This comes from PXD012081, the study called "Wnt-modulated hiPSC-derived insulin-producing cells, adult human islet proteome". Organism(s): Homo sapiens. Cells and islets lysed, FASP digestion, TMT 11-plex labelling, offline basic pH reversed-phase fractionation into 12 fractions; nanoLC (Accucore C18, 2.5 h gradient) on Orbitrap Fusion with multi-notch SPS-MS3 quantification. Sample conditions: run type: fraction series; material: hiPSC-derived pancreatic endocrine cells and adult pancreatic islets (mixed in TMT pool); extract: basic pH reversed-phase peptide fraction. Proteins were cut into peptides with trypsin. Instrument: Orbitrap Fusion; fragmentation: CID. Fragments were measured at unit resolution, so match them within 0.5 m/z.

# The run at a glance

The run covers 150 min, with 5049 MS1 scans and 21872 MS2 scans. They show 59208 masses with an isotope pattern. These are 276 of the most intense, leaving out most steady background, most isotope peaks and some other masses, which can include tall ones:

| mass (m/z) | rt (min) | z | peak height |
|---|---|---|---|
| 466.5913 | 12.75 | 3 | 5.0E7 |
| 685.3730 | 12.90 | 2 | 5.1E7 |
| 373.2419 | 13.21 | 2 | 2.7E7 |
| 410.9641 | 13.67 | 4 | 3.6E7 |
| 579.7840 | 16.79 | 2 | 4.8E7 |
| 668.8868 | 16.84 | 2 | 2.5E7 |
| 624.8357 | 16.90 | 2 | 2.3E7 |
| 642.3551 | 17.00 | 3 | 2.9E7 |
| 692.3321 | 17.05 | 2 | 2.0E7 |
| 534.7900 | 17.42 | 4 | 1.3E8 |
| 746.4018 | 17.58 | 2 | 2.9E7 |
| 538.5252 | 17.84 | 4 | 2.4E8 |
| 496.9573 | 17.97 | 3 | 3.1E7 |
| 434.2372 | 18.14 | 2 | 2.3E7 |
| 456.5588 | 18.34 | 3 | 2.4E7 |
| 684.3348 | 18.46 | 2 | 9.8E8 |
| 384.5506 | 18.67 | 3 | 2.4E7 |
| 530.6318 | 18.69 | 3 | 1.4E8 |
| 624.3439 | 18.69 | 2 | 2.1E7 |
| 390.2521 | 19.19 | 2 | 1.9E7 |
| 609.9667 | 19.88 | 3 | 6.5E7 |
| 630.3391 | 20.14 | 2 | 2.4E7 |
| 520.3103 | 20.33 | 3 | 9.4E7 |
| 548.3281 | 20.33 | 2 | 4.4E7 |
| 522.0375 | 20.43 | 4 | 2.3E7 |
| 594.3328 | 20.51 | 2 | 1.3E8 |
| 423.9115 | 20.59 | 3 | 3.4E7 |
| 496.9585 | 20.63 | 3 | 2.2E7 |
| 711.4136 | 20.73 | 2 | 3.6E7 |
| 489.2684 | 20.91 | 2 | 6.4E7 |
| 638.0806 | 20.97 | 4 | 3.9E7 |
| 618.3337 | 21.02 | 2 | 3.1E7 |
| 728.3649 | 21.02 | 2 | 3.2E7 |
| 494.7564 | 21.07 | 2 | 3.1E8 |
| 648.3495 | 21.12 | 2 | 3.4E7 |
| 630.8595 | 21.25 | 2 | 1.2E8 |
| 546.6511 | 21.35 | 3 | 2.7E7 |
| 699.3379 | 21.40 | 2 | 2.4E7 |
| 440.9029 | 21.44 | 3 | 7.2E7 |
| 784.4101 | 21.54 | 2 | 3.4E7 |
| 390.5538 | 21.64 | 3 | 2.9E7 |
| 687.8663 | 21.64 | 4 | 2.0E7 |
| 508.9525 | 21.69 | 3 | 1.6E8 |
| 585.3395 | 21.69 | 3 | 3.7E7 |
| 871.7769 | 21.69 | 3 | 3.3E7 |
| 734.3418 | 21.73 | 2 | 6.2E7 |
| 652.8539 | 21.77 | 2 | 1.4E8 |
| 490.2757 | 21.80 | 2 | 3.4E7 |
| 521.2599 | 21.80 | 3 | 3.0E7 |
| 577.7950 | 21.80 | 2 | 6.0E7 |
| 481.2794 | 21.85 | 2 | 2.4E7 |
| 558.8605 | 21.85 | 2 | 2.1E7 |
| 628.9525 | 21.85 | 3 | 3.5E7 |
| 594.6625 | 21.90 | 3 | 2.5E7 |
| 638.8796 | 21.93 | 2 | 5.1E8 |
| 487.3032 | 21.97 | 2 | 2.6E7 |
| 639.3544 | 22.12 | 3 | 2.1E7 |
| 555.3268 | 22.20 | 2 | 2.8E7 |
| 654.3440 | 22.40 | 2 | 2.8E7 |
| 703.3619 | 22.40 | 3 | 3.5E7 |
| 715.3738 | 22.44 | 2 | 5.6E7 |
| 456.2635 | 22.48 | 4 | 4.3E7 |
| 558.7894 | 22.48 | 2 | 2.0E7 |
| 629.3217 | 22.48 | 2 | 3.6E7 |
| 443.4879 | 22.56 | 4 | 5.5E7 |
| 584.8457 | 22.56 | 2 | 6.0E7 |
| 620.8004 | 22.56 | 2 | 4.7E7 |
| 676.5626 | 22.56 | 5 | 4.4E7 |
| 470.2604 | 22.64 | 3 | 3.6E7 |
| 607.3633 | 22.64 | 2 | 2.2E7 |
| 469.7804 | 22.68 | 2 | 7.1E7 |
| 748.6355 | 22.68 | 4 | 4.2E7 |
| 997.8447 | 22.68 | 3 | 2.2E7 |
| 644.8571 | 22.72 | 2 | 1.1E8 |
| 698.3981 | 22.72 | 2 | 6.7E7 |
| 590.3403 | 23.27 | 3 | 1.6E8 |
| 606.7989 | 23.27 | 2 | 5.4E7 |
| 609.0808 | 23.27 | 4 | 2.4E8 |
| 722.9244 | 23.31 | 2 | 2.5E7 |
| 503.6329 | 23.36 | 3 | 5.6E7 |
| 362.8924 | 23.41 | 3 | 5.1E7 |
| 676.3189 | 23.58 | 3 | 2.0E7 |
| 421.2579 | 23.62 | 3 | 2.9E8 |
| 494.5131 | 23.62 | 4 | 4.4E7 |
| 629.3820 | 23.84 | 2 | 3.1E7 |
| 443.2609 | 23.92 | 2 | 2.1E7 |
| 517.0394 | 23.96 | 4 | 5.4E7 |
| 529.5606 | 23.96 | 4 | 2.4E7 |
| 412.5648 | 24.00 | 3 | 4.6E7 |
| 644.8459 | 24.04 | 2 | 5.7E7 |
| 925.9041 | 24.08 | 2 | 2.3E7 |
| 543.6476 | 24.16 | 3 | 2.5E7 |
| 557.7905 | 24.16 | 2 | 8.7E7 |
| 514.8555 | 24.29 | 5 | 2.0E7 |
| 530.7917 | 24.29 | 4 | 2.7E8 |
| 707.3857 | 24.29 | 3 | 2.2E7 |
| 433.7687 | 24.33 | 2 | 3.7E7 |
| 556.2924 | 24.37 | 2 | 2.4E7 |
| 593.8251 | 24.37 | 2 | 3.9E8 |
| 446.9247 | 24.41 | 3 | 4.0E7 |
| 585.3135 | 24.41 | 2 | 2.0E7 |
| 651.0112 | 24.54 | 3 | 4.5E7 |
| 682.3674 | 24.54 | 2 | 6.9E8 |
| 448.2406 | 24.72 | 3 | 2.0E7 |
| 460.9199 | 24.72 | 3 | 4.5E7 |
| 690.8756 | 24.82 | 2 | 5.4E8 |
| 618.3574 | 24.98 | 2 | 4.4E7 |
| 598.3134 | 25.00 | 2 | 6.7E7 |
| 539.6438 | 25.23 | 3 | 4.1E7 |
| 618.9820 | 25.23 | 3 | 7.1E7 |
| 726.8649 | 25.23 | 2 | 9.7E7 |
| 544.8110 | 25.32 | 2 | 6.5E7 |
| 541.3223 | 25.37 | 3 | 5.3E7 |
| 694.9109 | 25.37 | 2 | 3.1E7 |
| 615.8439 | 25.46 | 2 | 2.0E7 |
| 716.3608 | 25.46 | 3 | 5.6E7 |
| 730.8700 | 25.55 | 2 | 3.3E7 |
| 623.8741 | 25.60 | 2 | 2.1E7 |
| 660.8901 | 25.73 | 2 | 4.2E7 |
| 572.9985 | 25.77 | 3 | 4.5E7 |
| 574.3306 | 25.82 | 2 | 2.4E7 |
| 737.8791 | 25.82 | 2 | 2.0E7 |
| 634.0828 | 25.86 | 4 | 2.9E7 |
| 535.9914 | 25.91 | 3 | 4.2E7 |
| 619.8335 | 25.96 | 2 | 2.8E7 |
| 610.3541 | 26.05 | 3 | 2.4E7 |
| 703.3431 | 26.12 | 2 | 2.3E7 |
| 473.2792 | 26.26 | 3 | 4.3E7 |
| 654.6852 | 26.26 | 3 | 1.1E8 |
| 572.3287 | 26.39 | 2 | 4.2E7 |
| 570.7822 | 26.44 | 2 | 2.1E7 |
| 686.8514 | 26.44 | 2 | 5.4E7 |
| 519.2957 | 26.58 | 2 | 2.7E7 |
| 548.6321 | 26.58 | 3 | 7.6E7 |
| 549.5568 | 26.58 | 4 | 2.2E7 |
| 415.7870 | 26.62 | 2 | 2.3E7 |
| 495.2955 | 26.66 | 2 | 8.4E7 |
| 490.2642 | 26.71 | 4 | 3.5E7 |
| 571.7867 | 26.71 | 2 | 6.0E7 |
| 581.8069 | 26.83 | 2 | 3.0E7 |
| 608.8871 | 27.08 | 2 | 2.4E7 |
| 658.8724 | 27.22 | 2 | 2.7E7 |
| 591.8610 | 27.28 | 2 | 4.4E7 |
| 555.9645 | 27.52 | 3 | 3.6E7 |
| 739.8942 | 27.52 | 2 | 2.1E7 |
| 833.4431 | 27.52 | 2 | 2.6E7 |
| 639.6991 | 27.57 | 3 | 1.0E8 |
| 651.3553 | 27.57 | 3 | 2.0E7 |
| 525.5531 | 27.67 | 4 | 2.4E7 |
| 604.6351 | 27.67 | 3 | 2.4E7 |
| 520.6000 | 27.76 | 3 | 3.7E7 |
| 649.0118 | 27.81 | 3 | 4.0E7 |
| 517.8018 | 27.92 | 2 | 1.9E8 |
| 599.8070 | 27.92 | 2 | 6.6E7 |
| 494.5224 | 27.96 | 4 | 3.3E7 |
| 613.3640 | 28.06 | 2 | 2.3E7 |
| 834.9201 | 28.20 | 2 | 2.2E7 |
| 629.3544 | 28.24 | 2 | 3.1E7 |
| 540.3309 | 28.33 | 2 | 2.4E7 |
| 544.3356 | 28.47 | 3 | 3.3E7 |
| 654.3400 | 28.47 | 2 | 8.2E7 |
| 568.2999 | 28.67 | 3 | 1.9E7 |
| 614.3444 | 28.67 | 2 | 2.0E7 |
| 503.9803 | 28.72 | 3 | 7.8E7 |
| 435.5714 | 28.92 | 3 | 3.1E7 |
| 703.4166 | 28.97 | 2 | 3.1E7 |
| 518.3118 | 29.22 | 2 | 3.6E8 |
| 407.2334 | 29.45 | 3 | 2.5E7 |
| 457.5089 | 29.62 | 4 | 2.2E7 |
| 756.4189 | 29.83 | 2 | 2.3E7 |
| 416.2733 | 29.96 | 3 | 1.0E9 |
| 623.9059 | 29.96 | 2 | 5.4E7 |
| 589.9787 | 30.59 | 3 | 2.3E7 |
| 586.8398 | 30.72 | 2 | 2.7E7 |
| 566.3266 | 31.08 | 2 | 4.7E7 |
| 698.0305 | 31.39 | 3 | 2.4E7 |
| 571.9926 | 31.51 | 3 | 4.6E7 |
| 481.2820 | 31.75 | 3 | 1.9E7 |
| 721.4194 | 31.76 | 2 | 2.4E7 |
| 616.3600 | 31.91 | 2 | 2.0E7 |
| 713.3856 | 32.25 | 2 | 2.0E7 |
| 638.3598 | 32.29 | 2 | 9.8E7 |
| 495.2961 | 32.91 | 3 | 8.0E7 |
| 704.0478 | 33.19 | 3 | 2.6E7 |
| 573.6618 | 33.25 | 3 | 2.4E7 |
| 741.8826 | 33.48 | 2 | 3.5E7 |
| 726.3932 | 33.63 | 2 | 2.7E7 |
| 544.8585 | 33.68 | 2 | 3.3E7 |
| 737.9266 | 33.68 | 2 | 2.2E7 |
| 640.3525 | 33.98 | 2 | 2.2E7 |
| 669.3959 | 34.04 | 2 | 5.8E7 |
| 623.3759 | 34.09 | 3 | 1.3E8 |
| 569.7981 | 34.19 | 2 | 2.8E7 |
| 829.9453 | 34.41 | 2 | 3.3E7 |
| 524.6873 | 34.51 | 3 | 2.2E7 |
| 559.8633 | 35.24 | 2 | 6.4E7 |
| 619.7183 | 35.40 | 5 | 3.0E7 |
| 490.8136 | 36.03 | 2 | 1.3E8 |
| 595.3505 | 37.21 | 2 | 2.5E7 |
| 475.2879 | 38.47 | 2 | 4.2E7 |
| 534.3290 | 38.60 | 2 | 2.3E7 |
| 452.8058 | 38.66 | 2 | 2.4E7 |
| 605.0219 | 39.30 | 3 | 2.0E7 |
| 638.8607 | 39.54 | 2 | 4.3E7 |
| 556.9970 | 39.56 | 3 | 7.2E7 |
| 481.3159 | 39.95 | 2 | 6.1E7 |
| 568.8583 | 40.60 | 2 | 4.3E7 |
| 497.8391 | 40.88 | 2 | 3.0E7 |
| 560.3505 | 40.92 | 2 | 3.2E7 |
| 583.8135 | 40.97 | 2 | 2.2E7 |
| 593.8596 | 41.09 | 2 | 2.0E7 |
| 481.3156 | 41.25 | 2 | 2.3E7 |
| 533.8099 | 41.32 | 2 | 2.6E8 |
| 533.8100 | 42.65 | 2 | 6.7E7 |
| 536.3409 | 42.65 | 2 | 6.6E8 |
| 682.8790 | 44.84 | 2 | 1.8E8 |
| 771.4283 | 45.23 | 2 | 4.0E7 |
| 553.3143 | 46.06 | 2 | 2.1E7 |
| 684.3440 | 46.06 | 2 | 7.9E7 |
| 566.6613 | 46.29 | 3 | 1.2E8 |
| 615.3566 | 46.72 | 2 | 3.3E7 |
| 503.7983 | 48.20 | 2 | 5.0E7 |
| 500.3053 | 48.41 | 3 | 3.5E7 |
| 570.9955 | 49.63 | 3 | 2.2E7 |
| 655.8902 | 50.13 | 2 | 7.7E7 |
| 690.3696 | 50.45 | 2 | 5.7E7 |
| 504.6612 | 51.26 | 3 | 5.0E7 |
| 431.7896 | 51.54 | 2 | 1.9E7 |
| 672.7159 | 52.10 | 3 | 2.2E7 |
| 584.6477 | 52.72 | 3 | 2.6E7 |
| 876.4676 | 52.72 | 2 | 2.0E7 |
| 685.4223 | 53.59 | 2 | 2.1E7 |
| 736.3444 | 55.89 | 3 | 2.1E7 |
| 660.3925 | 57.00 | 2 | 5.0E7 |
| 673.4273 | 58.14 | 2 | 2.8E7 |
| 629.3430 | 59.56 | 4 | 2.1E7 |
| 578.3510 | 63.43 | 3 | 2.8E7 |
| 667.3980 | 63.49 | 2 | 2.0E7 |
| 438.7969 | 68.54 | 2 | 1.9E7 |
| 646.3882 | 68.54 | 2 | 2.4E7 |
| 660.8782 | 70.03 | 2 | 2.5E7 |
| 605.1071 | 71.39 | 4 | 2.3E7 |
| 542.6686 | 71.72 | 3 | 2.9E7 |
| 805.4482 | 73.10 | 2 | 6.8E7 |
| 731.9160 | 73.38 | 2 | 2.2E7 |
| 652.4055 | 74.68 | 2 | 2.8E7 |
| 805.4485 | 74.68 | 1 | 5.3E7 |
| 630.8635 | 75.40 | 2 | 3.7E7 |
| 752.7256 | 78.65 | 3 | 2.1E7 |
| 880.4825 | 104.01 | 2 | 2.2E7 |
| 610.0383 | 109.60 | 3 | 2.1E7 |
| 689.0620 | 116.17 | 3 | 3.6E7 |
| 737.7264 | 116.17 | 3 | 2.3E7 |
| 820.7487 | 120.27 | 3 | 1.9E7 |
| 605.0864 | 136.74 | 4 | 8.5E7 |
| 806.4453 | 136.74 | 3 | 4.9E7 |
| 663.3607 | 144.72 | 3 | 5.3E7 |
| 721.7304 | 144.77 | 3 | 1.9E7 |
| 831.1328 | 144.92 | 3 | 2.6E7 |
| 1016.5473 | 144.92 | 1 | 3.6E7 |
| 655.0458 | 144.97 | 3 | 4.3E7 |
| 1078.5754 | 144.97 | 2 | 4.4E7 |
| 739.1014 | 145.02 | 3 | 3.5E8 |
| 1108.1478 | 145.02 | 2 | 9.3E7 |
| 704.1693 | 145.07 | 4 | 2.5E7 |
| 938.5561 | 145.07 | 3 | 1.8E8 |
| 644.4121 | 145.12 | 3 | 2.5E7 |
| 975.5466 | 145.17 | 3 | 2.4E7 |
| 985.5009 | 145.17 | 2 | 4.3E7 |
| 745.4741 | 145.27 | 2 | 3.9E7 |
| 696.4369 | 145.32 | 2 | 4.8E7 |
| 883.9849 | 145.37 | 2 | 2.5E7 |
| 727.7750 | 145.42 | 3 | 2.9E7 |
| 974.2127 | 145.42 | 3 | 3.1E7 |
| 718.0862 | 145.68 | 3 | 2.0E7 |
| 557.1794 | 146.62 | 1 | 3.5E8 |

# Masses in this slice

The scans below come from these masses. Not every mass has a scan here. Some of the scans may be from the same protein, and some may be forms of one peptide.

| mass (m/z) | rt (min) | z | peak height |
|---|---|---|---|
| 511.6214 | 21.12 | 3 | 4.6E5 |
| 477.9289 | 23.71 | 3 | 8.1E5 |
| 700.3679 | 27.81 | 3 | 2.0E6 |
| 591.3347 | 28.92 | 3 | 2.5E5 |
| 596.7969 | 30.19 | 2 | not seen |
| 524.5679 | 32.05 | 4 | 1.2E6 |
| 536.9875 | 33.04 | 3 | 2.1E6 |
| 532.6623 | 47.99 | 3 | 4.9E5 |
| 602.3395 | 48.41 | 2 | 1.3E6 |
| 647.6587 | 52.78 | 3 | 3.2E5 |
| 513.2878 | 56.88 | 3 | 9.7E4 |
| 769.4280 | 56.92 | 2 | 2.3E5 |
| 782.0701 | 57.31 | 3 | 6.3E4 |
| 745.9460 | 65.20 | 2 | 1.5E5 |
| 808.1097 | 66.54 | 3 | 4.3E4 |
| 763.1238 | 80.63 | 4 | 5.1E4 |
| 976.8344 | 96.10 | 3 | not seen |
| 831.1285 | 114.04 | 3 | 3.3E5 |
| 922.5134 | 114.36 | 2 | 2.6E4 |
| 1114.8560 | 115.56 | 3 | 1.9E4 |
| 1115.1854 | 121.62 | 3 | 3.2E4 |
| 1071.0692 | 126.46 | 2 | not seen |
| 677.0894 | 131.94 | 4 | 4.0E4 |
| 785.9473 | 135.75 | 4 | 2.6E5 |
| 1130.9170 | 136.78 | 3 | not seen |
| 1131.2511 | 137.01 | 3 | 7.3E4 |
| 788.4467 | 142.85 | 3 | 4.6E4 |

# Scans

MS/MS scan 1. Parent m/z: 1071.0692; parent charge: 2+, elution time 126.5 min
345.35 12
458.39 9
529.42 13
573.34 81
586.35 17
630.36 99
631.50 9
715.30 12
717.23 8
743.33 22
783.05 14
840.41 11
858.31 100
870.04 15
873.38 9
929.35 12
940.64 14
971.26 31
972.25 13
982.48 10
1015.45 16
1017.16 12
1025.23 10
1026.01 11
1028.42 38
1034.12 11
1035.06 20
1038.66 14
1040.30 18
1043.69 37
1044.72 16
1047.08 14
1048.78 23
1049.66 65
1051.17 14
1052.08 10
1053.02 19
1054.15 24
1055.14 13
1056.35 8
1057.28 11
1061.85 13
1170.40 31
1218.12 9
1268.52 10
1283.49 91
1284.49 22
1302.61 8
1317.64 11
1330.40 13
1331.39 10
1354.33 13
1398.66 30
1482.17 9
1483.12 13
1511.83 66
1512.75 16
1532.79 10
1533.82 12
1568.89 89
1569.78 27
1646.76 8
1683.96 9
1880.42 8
Annotated peaks: {"345.35": "b1", "458.39": "b2", "529.42": "y5", "573.34": "b3", "630.36": "y6 or b4", "715.30": "a5", "743.33": "b5", "840.41": "b6-H2O", "858.31": "b6", "873.38": "y8", "971.26": "b7", "972.25": "b7 M+1", "1061.85": "prec-H2O 2+", "1170.40": "y11", "1268.52": "b10", "1283.49": "y12", "1284.49": "y12 M+1", "1398.66": "y13", "1511.83": "y14", "1512.75": "y14 M+1", "1568.89": "y15", "1569.78": "y15 M+1", "1683.96": "y16"}
Candidate sequences:
1) (tmt)-DLN(deam)GIDLTPVQDTPVASR: strong, 90%
Source protein: Axin interactor, dorsalization-associated protein (AIDA, Q96BJ3)

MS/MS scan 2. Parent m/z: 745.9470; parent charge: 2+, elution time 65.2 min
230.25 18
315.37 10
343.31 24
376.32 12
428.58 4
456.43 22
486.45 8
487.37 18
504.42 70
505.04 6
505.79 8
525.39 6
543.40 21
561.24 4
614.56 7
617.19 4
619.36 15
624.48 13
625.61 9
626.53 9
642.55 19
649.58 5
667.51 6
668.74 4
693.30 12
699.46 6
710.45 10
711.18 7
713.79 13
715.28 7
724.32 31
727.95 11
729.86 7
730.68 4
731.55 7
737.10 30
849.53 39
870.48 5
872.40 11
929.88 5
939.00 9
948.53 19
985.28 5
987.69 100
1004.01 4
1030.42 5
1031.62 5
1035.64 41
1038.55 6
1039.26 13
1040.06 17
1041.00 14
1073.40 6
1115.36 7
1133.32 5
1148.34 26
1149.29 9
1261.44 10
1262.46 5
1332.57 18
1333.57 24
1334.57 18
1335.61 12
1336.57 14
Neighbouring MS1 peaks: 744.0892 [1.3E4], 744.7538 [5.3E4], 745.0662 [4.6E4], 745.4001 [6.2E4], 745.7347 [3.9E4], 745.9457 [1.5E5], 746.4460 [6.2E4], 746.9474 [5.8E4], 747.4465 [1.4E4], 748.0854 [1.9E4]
Annotated peaks: {"315.37": "a1", "343.31": "b1", "376.32": "y1", "456.43": "b2", "486.45": "y2-H2O", "487.37": "y2-NH3", "504.42": "y2", "525.39": "b3-H2O", "543.40": "b3", "614.56": "a4", "619.36": "y3", "624.48": "b4-H2O", "642.55": "b4", "731.55": "y4-NH3", "737.10": "prec-H2O 2+", "849.53": "y5", "948.53": "y6", "987.69": "b7", "1035.64": "y7"}
Candidate sequences:
1) (tmt)-LLSVTEDQK(tmt): very strong, 99%
Source protein: Focadhesin (FOCAD, Q5VW36)

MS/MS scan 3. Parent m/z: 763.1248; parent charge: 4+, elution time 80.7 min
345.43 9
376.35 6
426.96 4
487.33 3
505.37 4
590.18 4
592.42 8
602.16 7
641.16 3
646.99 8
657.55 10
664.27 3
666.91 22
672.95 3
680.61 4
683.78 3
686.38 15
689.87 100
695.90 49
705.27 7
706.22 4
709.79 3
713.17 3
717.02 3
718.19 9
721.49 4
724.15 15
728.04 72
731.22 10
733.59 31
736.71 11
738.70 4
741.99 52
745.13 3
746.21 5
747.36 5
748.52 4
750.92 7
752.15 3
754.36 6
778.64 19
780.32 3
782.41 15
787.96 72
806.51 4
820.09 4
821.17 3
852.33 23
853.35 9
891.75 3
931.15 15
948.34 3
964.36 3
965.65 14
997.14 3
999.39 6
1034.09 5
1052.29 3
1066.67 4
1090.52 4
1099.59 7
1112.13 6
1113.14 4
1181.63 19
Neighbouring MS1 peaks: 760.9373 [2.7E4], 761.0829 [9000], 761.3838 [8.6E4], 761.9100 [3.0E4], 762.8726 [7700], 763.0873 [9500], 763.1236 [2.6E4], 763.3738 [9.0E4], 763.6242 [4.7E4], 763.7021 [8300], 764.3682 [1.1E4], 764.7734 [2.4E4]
Annotated peaks: {"345.43": "y4 2+", "376.35": "y1", "487.33": "y2-H2O", "505.37": "y2", "592.42": "y3", "646.99": "y12 3+", "666.91": "b12 3+", "695.90": "b13 3+", "705.27": "b4", "706.22": "b4 M+1", "733.59": "b14 3+", "787.96": "b15 3+", "852.33": "y5", "853.35": "y5 M+1", "931.15": "b11 2+", "965.65": "y6", "1099.59": "b14 2+"}
Candidate sequences:
1) (tmt)-NMDDYEDFDEK(tmt)HSIYPSEK(tmt): very strong, 99%
Source protein: G-protein coupled receptor-associated protein LMBRD2 (LMBRD2, Q68DH5)

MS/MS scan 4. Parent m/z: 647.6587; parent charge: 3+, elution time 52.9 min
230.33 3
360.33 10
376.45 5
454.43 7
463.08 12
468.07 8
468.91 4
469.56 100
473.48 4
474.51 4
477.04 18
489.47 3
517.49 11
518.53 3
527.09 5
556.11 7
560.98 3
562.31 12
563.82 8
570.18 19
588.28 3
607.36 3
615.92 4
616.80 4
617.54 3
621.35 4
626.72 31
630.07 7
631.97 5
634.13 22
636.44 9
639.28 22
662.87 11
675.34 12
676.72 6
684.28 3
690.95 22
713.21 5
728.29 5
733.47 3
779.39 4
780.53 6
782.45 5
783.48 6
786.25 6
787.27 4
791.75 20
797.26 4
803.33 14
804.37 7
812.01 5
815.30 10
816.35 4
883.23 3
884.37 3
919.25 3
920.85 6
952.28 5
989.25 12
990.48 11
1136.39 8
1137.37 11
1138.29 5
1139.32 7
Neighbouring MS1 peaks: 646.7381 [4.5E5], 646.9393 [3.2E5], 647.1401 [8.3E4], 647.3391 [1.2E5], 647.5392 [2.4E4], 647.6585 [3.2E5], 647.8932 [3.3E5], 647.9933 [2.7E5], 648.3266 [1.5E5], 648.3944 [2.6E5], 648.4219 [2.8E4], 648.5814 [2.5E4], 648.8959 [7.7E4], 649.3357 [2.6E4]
Annotated peaks: {"360.33": "y3", "469.56": "y12-H2O 3+", "477.04": "b7 2+", "517.49": "b3", "518.53": "b3 M+1", "562.31": "y5", "563.82": "y9 2+", "570.18": "b8 2+", "607.36": "y10 2+", "634.13": "b9 2+", "675.34": "y6", "728.29": "b5", "791.75": "b12 2+", "803.33": "y7", "804.37": "y7 M+1", "815.30": "b6", "816.35": "b6 M+1", "989.25": "y8"}
Candidate sequences:
1) (tmt)-MGVPNSHWQLSDANR: very strong, 99%
Source protein: Phosphatidylinositol-3,5-bisphosphate 3-phosphatase MTMR6 (MTMR6, Q9Y217)

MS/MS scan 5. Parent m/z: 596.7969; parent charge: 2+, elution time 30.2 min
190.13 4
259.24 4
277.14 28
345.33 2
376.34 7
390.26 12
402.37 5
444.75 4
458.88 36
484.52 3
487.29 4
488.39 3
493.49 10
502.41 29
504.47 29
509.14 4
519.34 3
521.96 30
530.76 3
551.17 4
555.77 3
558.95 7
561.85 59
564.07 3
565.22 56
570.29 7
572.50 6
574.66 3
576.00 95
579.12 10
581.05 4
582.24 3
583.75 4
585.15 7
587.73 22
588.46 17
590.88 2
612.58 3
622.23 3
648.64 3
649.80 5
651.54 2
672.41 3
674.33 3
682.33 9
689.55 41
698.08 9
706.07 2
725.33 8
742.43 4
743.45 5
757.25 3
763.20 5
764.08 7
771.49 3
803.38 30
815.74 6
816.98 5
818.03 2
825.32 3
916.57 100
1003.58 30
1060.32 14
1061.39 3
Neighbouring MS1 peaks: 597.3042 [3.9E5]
Annotated peaks: {"190.13": "y2", "259.24": "y3-H2O", "277.14": "y3", "390.26": "b1 or y4", "487.29": "y5-NH3", "504.47": "y5", "519.34": "b2", "576.00": "b3", "587.73": "prec-H2O 2+", "674.33": "y7", "689.55": "b4", "803.38": "y8 or b5", "916.57": "b6", "1003.58": "b7"}
Candidate sequences:
1) (tmt)-C(cam)EGINISGN: very strong, 99%
Source protein: Large ribosomal subunit protein uL13 (RPL13A, P40429)

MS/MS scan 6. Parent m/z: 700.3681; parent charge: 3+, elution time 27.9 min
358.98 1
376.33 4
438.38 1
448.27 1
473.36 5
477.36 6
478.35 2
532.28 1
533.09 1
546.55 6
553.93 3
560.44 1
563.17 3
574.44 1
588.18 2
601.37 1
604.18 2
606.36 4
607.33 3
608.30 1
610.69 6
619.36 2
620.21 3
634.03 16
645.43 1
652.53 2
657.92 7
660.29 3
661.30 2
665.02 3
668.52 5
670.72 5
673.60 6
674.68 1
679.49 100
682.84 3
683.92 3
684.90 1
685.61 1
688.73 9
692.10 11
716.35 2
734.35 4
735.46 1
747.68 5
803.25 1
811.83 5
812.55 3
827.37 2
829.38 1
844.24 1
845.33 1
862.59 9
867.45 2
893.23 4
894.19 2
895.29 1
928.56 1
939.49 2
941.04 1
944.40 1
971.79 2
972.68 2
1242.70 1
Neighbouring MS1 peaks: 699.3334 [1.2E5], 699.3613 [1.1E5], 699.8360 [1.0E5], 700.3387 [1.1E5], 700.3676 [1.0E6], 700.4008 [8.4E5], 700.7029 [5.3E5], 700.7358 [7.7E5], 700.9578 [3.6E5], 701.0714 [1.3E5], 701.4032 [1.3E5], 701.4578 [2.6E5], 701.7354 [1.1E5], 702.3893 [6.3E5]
Annotated peaks: {"376.33": "y1", "477.36": "y2", "478.35": "y2 M+1", "553.93": "b10-H2O 2+", "604.18": "y9 2+", "606.36": "y3", "620.21": "b4", "679.49": "a5", "688.73": "y11-NH3 2+", "716.35": "y4-H2O", "734.35": "y4", "735.46": "y4 M+1", "811.83": "b14 2+", "862.59": "y5 or b15 2+"}
Candidate sequences:
1) (tmt)-STDSSSVSGSLQQETK(tmt): strong, 90%
Source protein: Caspase activity and apoptosis inhibitor 1 (CAAP1, Q9H8G2)

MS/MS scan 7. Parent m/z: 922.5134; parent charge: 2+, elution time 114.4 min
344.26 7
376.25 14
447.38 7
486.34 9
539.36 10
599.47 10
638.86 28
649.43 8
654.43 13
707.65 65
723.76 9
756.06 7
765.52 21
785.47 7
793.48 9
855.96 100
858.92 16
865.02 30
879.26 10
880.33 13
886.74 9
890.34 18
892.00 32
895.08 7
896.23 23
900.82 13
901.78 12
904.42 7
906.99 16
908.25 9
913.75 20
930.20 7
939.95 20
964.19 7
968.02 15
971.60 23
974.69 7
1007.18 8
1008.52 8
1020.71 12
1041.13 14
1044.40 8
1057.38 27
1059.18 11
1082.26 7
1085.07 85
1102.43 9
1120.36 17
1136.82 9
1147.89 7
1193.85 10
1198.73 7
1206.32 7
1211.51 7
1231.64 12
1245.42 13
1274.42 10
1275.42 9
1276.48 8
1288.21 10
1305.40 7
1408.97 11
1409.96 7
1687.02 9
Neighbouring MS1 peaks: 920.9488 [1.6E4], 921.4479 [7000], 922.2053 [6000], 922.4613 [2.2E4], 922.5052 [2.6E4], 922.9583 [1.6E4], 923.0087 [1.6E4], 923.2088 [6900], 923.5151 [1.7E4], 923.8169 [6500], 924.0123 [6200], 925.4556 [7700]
Annotated peaks: {"344.26": "b1", "376.25": "y1", "880.33": "y6", "913.75": "prec-H2O 2+", "1274.42": "y9", "1275.42": "y9 M+1"}
Candidate sequences:
1) (tmt)-NLIC(cam)YAGYVANK(tmt): weak, 55%
2) (tmt)-PPPAGETVTGGFGAK(tmt): very weak, 10%
3) something else: very weak, 35%
The fragments do not clearly separate these candidates.
Source protein: DNA transposase THAP9 (THAP9, Q9H5L6), if the peptide is right

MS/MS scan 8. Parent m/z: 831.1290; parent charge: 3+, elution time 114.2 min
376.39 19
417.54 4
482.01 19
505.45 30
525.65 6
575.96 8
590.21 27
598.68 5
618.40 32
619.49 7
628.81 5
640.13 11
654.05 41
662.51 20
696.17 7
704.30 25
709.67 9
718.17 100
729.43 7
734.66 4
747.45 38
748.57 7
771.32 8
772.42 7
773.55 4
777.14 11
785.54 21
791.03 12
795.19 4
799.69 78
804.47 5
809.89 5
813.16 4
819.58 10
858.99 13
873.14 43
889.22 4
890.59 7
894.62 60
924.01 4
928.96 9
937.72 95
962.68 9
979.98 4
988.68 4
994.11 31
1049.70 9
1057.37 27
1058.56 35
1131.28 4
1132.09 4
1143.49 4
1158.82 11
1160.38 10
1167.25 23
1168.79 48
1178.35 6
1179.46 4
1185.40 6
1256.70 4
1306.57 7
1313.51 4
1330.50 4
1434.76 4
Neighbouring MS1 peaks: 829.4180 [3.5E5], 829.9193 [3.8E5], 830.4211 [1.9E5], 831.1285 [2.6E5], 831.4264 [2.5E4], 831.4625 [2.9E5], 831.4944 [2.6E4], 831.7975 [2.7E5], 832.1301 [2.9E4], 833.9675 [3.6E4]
Annotated peaks: {"376.39": "y1", "417.54": "b3 2+", "482.01": "b4 2+", "505.45": "y2", "525.65": "b5 2+", "590.21": "b6 2+", "618.40": "y3", "619.49": "y3 M+1", "654.05": "b7 2+", "718.17": "b8 2+", "729.43": "y4-H2O", "734.66": "b2", "747.45": "y4", "748.57": "y4 M+1", "799.69": "b9 2+", "873.14": "b10 2+", "894.62": "y5", "928.96": "b11-H2O 2+ or b11-NH3 2+", "937.72": "b11 2+", "962.68": "b4", "994.11": "b12 2+", "1049.70": "b5", "1058.56": "b13 2+ or y13 2+", "1434.76": "b8"}
Candidate sequences:
1) (tmt)-FK(tmt)VESEQQYFEIEK(tmt): very strong, 98%
Source protein: Nucleoprotein TPR (TPR, P12270)

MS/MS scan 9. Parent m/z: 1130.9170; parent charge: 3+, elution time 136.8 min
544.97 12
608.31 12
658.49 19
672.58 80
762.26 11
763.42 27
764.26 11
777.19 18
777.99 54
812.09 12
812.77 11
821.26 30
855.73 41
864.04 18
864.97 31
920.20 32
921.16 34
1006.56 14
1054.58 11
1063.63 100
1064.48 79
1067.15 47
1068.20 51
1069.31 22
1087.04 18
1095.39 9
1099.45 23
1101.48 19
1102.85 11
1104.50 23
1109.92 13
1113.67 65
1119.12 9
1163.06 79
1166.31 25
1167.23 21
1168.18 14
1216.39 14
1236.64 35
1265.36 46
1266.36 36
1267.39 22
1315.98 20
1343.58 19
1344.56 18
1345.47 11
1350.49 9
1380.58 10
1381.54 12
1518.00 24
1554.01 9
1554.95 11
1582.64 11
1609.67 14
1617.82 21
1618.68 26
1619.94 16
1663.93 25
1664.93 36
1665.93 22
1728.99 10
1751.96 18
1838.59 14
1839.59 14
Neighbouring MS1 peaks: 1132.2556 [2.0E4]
Annotated peaks: {"608.31": "b8 2+", "672.58": "b9 2+", "762.26": "y7", "777.19": "b11 2+", "920.20": "y9", "1063.63": "b16 2+", "1067.15": "y10", "1163.06": "b18 2+", "1166.31": "y11", "1167.23": "y11 M+1", "1236.64": "b19 2+ or y23-H2O 2+", "1265.36": "y12", "1266.36": "y12 M+1", "1343.58": "b9", "1344.56": "b9 M+1", "1380.58": "y13"}
Candidate sequences:
1) (tmt)-EGGAK(tmt)GEQQPISSPWDVVFGTSGSEVQR: strong, 90%
Source protein: NHL repeat-containing protein 2 (NHLRC2, Q8NBF2)

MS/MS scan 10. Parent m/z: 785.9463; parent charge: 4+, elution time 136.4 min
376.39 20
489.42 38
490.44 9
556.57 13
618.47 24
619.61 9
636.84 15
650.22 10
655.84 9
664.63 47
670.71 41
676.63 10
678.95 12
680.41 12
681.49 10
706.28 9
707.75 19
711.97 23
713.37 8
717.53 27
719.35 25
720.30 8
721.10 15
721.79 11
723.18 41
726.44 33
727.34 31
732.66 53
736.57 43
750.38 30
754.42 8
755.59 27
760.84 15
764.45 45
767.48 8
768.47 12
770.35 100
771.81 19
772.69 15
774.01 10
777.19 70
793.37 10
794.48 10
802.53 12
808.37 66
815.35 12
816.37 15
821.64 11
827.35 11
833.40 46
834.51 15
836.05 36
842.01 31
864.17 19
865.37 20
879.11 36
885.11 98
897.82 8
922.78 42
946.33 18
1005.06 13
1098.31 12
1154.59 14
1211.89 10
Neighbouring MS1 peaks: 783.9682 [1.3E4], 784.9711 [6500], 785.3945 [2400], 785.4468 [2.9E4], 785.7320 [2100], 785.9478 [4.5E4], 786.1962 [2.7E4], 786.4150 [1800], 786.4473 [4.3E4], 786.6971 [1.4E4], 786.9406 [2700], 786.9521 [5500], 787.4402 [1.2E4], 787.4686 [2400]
Annotated peaks: {"376.39": "y1", "489.42": "y2", "490.44": "y2 M+1", "618.47": "y3", "619.61": "y3 M+1", "670.71": "b13 3+", "719.35": "y4", "720.30": "y4 M+1", "721.79": "b8 2+", "732.66": "b14 3+", "770.35": "b15 3+", "808.37": "b16 3+", "833.40": "y5", "834.51": "y5 M+1", "885.11": "b18 3+", "897.82": "b11 2+", "922.78": "b19 3+", "1005.06": "b13 2+", "1098.31": "b14 2+", "1154.59": "b15 2+", "1211.89": "b16 2+"}
Candidate sequences:
1) (tmt)-LEQEK(tmt)ELLHSQNTWLNTELK(tmt): strong, 95%
Source protein: Nucleoprotein TPR (TPR, P12270)

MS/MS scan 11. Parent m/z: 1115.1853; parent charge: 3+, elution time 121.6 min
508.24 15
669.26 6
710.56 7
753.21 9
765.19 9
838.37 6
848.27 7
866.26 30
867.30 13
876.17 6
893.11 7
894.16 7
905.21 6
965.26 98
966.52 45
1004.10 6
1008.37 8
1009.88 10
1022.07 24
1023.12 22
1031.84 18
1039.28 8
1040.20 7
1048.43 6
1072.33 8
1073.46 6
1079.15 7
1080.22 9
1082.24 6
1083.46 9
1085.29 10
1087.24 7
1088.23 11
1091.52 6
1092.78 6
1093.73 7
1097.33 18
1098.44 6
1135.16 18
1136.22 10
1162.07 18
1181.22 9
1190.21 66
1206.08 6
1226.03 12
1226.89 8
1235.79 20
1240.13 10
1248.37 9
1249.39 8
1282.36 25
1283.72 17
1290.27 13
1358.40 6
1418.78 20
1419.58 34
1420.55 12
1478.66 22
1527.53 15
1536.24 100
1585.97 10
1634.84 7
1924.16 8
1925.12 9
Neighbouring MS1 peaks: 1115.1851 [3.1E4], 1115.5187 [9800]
Annotated peaks: {"508.24": "b2", "753.21": "b5", "765.19": "y6", "848.27": "b6-H2O", "866.26": "b6", "867.30": "b6 M+1", "876.17": "y7-NH3", "893.11": "y7", "965.26": "b7", "1004.10": "y8-H2O", "1022.07": "y8", "1031.84": "b17 2+", "1039.28": "y17-H2O 2+", "1048.43": "y17 2+", "1135.16": "y9", "1136.22": "y9 M+1", "1190.21": "y20 2+", "1226.03": "b20 2+", "1248.37": "b10", "1249.39": "b10 M+1", "1282.36": "y10", "1290.27": "b21 2+", "1358.40": "b11-H2O", "1418.78": "y25 2+", "1419.58": "y11", "1478.66": "b24 2+"}
Candidate sequences:
1) (tmt)-YDGSTIVPGEQGAEYQHFIQ(deam)QC(cam)TDDVR: moderate, 65%
2) (tmt)-YDGSTIVPGEQGAEYQHFIQQ(deam)C(cam)TDDVR: very weak, 25%
The peaks do not settle the modification site.
Source protein: Coactosin-like protein (COTL1, Q14019)

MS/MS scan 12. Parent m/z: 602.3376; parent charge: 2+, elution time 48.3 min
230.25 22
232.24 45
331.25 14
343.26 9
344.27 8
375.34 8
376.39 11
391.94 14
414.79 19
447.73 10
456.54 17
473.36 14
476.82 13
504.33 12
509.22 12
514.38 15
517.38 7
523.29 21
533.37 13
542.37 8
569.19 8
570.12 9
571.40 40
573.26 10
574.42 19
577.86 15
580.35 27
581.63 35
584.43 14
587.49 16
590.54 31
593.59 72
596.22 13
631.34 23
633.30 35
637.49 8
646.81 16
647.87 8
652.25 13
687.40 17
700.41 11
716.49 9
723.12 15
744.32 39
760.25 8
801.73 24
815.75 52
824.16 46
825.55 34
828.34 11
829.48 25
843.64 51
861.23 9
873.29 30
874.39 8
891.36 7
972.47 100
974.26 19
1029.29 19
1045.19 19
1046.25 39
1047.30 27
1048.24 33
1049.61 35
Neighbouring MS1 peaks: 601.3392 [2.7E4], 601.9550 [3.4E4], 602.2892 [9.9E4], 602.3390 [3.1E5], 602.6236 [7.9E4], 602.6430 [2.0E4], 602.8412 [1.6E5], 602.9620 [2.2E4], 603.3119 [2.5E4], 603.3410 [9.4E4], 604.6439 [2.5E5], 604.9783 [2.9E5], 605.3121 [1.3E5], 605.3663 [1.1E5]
Annotated peaks: {"232.24": "y2", "331.25": "b1", "517.38": "b2", "573.26": "y5", "593.59": "prec-H2O 2+", "631.34": "b3", "687.40": "y6", "744.32": "b4", "843.64": "b5", "873.29": "y7", "874.39": "y7 M+1", "972.47": "b6"}
Candidate sequences:
1) (tmt)-TWNLVEGR: very strong, 99%
Source protein: p21-activated protein kinase-interacting protein 1 (PAK1IP1, Q9NWT1)

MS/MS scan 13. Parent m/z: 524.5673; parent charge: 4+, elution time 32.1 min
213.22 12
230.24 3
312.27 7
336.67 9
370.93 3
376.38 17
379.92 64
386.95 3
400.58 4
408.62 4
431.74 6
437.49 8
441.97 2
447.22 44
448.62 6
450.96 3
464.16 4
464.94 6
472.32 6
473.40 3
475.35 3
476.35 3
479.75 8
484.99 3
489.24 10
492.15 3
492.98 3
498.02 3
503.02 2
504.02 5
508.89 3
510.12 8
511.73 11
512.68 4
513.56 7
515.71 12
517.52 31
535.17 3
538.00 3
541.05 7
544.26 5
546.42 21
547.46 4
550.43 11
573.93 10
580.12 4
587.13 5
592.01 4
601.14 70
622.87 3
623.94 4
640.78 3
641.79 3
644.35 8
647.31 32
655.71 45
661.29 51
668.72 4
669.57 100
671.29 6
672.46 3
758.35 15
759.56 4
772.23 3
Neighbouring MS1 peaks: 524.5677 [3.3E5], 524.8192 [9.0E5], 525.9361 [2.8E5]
Annotated peaks: {"376.38": "y1", "379.92": "y5 2+", "447.22": "y2", "517.52": "b10 3+", "546.42": "y3", "547.46": "y3 M+1", "550.43": "b11 3+", "573.93": "b12 3+ or y12-H2O 3+", "601.14": "b7 2+", "640.78": "y10 2+", "644.35": "y4-NH3", "661.29": "y4", "669.57": "b8 2+", "758.35": "y5"}
Candidate sequences:
1) (tmt)-EK(tmt)VLGTNHPDVAK(tmt): very strong, 99%
Source protein: Kinesin light chain 4 (KLC4, Q9NSK0)

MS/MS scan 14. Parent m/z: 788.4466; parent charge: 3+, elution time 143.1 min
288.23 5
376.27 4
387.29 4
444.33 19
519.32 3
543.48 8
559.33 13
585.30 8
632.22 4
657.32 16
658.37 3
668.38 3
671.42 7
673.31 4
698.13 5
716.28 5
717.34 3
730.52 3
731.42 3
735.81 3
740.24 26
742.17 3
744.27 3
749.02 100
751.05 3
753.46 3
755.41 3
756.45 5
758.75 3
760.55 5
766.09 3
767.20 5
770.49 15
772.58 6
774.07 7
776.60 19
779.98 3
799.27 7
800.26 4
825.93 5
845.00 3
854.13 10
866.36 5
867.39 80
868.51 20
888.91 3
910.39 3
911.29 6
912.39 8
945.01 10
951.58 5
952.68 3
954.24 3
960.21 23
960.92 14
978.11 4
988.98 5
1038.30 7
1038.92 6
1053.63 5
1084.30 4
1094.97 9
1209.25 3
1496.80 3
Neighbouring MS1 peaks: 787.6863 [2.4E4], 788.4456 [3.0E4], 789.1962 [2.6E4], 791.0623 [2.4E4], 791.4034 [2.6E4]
Annotated peaks: {"288.23": "y2", "387.29": "y3", "444.33": "y4", "543.48": "y5", "657.32": "b4", "658.37": "b4 M+1", "671.42": "y6", "740.24": "y15-H2O 2+ or y15-NH3 2+", "749.02": "y15 2+", "799.27": "y7", "800.26": "y7 M+1", "854.13": "y17 2+", "867.39": "b6", "868.51": "b6 M+1", "912.39": "y8", "960.21": "b17 2+", "988.98": "b18 2+", "1094.97": "b20 2+", "1496.80": "y15"}
Candidate sequences:
1) (tmt)-QLSVPIPGGSNGDIQQVGVIR: very strong, 98%
Source protein: Isoform Beta of E3 ubiquitin-protein ligase TRIM33 (TRIM33, Q9UPN9-2) (or a close relative)

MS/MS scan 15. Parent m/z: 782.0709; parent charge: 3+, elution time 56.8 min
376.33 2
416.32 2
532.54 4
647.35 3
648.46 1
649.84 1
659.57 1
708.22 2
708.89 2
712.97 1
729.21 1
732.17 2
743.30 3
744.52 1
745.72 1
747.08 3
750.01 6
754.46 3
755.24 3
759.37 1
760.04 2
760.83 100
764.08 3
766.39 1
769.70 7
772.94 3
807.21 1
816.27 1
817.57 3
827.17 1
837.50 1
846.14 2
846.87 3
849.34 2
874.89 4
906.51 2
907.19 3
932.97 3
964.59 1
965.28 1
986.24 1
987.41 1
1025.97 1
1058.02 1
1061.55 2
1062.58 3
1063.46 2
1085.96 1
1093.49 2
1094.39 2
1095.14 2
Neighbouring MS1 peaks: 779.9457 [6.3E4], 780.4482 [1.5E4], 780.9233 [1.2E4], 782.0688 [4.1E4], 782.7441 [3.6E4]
Annotated peaks: {"376.33": "y1", "532.54": "y3", "760.83": "y10-H2O 2+ or y10-NH3 2+", "769.70": "y10 2+", "907.19": "b12 2+"}
Candidate sequences:
1) (tmt)-ADM(ox)EDLMSSK(tmt)DDVGK(tmt): very strong, 98%
Source protein: Myosin-10 (MYH10, P35580)

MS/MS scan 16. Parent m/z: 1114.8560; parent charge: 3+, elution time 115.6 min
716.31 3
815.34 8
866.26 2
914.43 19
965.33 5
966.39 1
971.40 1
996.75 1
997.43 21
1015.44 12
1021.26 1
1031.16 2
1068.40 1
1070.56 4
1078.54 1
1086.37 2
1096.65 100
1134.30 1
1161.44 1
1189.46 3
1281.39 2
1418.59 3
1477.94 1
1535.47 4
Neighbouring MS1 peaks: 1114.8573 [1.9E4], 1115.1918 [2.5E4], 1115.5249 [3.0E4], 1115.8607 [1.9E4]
Annotated peaks: {"866.26": "b6", "965.33": "b7", "966.39": "b7 M+1", "1021.26": "y8", "1096.65": "b18-NH3 2+", "1189.46": "y20 2+", "1281.39": "y10", "1535.47": "b25 2+"}
Candidate sequences:
1) (tmt)-YDGSTIVPGEQGAEYQHFIQQC(cam)TDDVR: strong, 90%
Source protein: Coactosin-like protein (COTL1, Q14019)

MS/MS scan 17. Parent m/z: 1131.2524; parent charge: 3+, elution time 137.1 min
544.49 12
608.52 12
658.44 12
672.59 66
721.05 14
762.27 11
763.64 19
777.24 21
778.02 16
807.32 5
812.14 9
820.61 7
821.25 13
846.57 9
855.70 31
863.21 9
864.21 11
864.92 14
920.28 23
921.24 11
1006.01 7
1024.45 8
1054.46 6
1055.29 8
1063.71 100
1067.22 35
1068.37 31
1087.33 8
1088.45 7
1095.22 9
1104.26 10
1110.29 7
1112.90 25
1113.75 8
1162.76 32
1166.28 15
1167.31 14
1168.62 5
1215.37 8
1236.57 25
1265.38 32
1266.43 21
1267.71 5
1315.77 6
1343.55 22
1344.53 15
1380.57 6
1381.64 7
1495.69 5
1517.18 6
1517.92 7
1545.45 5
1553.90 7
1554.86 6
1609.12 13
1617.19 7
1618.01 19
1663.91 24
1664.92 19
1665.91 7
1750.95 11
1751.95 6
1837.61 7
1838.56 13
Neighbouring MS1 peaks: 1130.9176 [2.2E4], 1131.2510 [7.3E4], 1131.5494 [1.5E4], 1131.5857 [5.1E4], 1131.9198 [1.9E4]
Annotated peaks: {"544.49": "b7 2+", "608.52": "b8 2+", "672.59": "b9 2+", "721.05": "b10 2+", "762.27": "y7", "777.24": "b11 2+", "821.25": "b12 2+", "863.21": "y8", "864.21": "b13 2+", "920.28": "y9", "921.24": "y9 M+1", "1006.01": "b15 2+", "1024.45": "y19 2+", "1054.46": "b16-H2O 2+", "1063.71": "b16 2+", "1067.22": "y10", "1087.33": "b7", "1112.90": "b17 2+", "1162.76": "b18 2+", "1166.28": "y11", "1167.31": "y11 M+1", "1215.37": "b8", "1236.57": "y23-H2O 2+ or b19 2+", "1265.38": "y12", "1266.43": "y12 M+1", "1343.55": "b9", "1344.53": "b9 M+1", "1380.57": "y13", "1517.18": "y27 2+", "1553.90": "b11", "1554.86": "b11 M+1", "1609.12": "b27 2+", "1837.61": "y17"}
Candidate sequences:
1) (tmt)-EGGAK(tmt)GEQQPISSPWDVVFGTSGSEVQR at M+1: very strong, 98%
Source protein: NHL repeat-containing protein 2 (NHLRC2, Q8NBF2)

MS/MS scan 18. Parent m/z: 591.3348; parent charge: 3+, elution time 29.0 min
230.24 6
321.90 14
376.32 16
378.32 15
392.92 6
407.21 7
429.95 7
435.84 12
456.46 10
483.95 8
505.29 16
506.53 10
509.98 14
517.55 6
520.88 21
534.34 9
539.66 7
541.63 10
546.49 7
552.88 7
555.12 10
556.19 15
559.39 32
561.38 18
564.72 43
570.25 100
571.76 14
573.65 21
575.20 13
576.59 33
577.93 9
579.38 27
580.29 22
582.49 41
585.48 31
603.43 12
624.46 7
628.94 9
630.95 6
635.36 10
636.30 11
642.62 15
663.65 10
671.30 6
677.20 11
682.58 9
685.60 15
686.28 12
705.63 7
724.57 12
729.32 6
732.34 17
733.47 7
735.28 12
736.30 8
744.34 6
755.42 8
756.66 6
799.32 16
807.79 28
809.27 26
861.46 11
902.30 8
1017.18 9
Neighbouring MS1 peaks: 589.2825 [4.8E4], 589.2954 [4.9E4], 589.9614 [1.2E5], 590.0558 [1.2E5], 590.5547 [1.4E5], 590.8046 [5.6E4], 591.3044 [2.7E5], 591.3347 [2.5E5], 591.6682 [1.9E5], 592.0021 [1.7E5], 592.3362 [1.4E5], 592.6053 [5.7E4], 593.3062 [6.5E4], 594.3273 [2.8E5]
Annotated peaks: {"456.46": "b6 2+", "520.88": "b7 2+", "576.59": "b8-H2O 2+", "603.43": "y5", "628.94": "b9 2+", "686.28": "b10 2+", "732.34": "y6", "733.47": "y6 M+1", "735.28": "b11 2+", "799.32": "b12 2+", "861.46": "y7"}
Candidate sequences:
1) (tmt)-AREILVEESNVQR: very strong, 99%
Source protein: Serine/threonine-protein phosphatase 4 catalytic subunit (PPP4C, P60510)

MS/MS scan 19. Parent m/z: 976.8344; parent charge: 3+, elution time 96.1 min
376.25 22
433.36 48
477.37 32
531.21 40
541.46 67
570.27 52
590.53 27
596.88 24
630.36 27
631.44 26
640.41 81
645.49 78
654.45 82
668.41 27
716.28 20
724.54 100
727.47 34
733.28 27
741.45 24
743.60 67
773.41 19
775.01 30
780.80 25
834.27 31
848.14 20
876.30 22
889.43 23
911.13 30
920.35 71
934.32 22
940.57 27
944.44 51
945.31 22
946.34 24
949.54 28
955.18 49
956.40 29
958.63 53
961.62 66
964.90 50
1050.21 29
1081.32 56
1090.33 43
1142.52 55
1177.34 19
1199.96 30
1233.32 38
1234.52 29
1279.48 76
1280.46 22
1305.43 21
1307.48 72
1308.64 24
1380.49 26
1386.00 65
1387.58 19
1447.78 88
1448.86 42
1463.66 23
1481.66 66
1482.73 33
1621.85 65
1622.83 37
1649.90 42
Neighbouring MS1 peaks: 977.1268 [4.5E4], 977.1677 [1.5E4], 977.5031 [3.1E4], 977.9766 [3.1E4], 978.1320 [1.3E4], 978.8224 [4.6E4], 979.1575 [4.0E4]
Annotated peaks: {"376.25": "y1", "477.37": "y2", "531.21": "b3", "541.46": "y7 2+", "590.53": "y3", "630.36": "b4", "640.41": "y9 2+", "724.54": "y11 2+", "727.47": "y4", "741.45": "b11 2+", "775.01": "y12 2+", "780.80": "b12-H2O 2+", "944.44": "b7", "945.31": "b7 M+1", "1050.21": "y16 2+", "1081.32": "y7", "1199.96": "y19 2+", "1279.48": "y9", "1280.46": "y9 M+1", "1380.49": "b10", "1447.78": "y11", "1448.86": "y11 M+1", "1463.66": "b11-H2O", "1481.66": "b11", "1482.73": "b11 M+1", "1649.90": "b13"}
Candidate sequences:
1) (tmt)-EGDVLSNC(cam)EFTPAPTPQEHLTK(tmt): very strong, 99%
Source protein: Tetratricopeptide repeat protein 27 (TTC27, Q6P3X3)

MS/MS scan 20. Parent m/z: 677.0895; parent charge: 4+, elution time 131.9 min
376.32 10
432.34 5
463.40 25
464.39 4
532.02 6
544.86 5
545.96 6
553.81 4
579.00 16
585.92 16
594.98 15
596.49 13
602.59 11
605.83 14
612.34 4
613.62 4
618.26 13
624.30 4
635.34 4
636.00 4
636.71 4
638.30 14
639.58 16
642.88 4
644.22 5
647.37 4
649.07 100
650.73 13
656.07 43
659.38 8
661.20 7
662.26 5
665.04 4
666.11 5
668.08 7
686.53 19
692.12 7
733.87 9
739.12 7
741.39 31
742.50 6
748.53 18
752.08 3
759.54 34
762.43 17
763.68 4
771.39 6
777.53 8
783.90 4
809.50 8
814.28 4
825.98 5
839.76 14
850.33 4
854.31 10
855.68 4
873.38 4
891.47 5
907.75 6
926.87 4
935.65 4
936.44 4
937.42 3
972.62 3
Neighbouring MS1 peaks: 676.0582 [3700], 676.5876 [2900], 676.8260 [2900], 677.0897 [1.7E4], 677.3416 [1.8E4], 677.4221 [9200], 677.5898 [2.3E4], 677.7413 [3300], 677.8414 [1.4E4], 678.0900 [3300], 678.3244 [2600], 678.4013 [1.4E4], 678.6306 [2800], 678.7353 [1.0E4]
Annotated peaks: {"376.32": "y1", "432.34": "b2", "463.40": "y2", "464.39": "y2 M+1", "594.98": "y7 2+", "605.83": "b13 3+", "618.26": "y12 3+", "638.30": "b9 2+", "649.07": "y3 or b14 3+", "656.07": "y13 3+", "686.53": "b15 3+", "741.39": "b5", "742.50": "b5 M+1", "748.53": "b16 3+", "759.54": "b11 2+", "762.43": "y4", "777.53": "b17 3+", "809.50": "y10 2+", "839.76": "b12 2+", "854.31": "b6", "891.47": "y5"}
Candidate sequences:
1) (tmt)-MAPPDLPHWQDC(cam)HELWSK(tmt): very strong, 99%
Source protein: Cyclin-dependent kinase 12 (CDK12, Q9NYV4)

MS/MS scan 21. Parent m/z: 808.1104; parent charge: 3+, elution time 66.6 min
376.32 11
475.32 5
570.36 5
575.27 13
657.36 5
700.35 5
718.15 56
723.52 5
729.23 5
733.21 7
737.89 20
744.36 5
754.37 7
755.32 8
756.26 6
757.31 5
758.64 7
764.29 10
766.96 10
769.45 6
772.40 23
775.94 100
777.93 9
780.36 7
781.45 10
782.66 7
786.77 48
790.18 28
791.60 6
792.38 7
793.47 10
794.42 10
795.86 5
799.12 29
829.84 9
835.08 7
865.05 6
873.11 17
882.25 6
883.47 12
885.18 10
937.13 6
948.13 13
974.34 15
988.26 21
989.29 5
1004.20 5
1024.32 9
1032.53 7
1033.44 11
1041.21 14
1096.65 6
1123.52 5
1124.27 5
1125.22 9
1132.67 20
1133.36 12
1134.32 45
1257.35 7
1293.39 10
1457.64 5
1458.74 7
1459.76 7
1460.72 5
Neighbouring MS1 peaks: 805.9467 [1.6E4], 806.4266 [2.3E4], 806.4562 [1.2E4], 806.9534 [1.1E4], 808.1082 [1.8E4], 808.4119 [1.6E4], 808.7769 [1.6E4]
Annotated peaks: {"376.32": "y1", "657.36": "b4", "718.15": "y8 2+", "737.89": "b9 2+", "764.29": "y4", "775.94": "y9 2+", "829.84": "b11 2+", "835.08": "y5", "873.11": "b6", "883.47": "y11 2+", "948.13": "y12 2+ or y6", "974.34": "b13 2+", "988.26": "b7", "989.29": "b7 M+1", "1033.44": "y14 2+"}
Candidate sequences:
1) (tmt)-QGLETDN(deam)K(tmt)ELAC(cam)EVK(tmt): very strong, 99%
Source protein: Myosin-10 (MYH10, P35580)

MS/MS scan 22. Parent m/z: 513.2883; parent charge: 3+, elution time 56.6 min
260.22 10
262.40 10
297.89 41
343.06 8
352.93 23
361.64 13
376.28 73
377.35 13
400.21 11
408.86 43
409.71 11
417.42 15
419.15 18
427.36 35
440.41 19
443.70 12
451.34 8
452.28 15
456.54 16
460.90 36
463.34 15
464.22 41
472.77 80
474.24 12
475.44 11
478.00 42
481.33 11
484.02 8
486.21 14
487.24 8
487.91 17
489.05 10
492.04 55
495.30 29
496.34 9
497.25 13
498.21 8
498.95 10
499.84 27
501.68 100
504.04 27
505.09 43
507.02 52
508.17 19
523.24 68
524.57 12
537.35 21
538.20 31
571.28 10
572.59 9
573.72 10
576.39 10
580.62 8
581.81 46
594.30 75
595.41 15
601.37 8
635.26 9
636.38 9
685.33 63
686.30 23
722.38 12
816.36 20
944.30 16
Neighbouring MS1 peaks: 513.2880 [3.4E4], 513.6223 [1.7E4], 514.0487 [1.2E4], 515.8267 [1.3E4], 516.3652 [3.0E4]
Annotated peaks: {"343.06": "b4 2+ or b1", "361.64": "y4 2+", "376.28": "y1", "377.35": "y1 M+1", "408.86": "b5 2+", "427.36": "y5 2+", "472.77": "b6 2+", "484.02": "y6 2+", "523.24": "y2", "571.28": "b3", "581.81": "b8 2+", "594.30": "y3", "595.41": "y3 M+1", "685.33": "b4", "686.30": "b4 M+1", "722.38": "y4", "816.36": "b5"}
Candidate sequences:
1) (tmt)-LEVNMQAM(ox)K(tmt): very strong, 99%
Source protein: Myosin-10 (MYH10, P35580)

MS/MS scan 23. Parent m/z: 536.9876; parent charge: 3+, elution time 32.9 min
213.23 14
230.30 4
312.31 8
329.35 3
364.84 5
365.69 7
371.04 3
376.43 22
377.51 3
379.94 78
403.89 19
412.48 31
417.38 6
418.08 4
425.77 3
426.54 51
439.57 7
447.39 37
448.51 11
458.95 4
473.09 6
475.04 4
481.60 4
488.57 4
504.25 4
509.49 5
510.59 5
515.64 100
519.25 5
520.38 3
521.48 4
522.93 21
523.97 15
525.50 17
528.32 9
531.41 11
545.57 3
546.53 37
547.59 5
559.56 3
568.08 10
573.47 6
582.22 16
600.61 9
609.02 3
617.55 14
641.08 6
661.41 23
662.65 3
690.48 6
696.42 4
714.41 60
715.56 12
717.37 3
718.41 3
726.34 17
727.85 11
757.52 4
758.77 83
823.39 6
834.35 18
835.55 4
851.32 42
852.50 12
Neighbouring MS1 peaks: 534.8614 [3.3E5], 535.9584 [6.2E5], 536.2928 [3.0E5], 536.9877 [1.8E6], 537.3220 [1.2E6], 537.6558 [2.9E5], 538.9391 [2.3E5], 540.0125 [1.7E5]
Compared with scan 13, this peptide measures about 486.30 Da lighter. The peaks in common include that scan's y1, y2, y3, y4, y5, y5 2+ and y10 2+. Moved by the same mass, divided by the ion's charge: that scan's b8 2+ to 426.54 (b6 2+ here).
Annotated peaks: {"329.35": "b1", "376.43": "y1", "377.51": "y1 M+1", "379.94": "y5 2+", "426.54": "b6 2+", "447.39": "y2", "475.04": "b7 2+", "531.41": "prec-H2O 3+", "546.53": "y3", "547.59": "y3 M+1", "582.22": "b9 2+", "600.61": "b4", "617.55": "b10 2+", "641.08": "y10 2+", "661.41": "y4", "714.41": "b5", "715.56": "b5 M+1", "758.77": "y5", "851.32": "b6", "852.50": "b6 M+1"}
Candidate sequences:
1) (tmt)-VLGTNHPDVAK(tmt): very strong, 99%
Source protein: Kinesin light chain 4 (KLC4, Q9NSK0)

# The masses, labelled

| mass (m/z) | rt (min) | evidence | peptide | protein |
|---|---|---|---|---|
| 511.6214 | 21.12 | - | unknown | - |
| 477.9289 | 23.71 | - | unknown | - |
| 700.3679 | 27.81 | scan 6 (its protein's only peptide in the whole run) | (tmt)-STDSSSVSGSLQQETK(tmt) | CAAP1 (rests on one peptide) |
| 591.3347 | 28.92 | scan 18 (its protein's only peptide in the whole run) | (tmt)-AREILVEESNVQR | PPP4C (rests on one peptide) |
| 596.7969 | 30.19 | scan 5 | (tmt)-C(cam)EGINISGN | RPL13A |
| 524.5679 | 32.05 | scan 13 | (tmt)-EK(tmt)VLGTNHPDVAK(tmt) | KLC4 |
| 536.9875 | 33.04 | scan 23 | (tmt)-VLGTNHPDVAK(tmt) | KLC4 |
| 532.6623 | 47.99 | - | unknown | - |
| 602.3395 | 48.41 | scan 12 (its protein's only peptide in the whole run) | (tmt)-TWNLVEGR | PAK1IP1 (rests on one peptide) |
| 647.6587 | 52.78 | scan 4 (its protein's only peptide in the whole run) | (tmt)-MGVPNSHWQLSDANR | MTMR6 (rests on one peptide) |
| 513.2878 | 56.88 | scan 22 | (tmt)-LEVNMQAM(ox)K(tmt) | MYH10 |
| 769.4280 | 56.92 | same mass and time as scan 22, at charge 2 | (tmt)-LEVNMQAM(ox)K(tmt) | MYH10 |
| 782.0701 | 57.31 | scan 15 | (tmt)-ADM(ox)EDLMSSK(tmt)DDVGK(tmt) | MYH10 |
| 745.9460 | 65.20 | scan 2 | (tmt)-LLSVTEDQK(tmt) | FOCAD |
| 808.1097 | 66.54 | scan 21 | (tmt)-QGLETDN(deam)K(tmt)ELAC(cam)EVK(tmt) | MYH10 |
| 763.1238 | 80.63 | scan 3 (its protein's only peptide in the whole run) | (tmt)-NMDDYEDFDEK(tmt)HSIYPSEK(tmt) | LMBRD2 (rests on one peptide) |
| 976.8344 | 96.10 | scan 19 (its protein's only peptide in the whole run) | (tmt)-EGDVLSNC(cam)EFTPAPTPQEHLTK(tmt) | TTC27 (rests on one peptide) |
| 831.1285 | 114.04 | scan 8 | (tmt)-FK(tmt)VESEQQYFEIEK(tmt) | TPR |
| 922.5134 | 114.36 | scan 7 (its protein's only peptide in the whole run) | (tmt)-NLIC(cam)YAGYVANK(tmt) (uncertain) | THAP9, if the peptide is right (rests on one peptide) |
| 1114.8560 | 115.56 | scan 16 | (tmt)-YDGSTIVPGEQGAEYQHFIQQC(cam)TDDVR | COTL1 |
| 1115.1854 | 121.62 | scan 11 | (tmt)-YDGSTIVPGEQGAEYQHFIQ(deam)QC(cam)TDDVR (site uncertain) | COTL1 |
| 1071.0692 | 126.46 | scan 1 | (tmt)-DLN(deam)GIDLTPVQDTPVASR | AIDA |
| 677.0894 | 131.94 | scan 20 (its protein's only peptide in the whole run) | (tmt)-MAPPDLPHWQDC(cam)HELWSK(tmt) | CDK12 (rests on one peptide) |
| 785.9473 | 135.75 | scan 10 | (tmt)-LEQEK(tmt)ELLHSQNTWLNTELK(tmt) | TPR |
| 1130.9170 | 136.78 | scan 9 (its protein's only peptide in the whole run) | (tmt)-EGGAK(tmt)GEQQPISSPWDVVFGTSGSEVQR | NHLRC2 (rests on one peptide) |
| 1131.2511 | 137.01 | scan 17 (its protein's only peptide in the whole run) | (tmt)-EGGAK(tmt)GEQQPISSPWDVVFGTSGSEVQR at M+1 | NHLRC2 (rests on one peptide) |
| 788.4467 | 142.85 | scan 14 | (tmt)-QLSVPIPGGSNGDIQQVGVIR | TRIM33 (or a close relative) |

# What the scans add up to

- Scans 8 and 10: 2 peptides of Nucleoprotein TPR (TPR, P12270). These scans cover residues 46-59 and 183-202 of its 2363 residues.
- Scans 13 and 23: 2 peptides of Kinesin light chain 4 (KLC4, Q9NSK0). These scans cover residues 326-338 of its 619 residues.
- Scans 15, 21 and 22: 3 peptides of Myosin-10 (MYH10, P35580). These scans cover residues 1227-1241, 1511-1525 and 1565-1573 of its 1976 residues.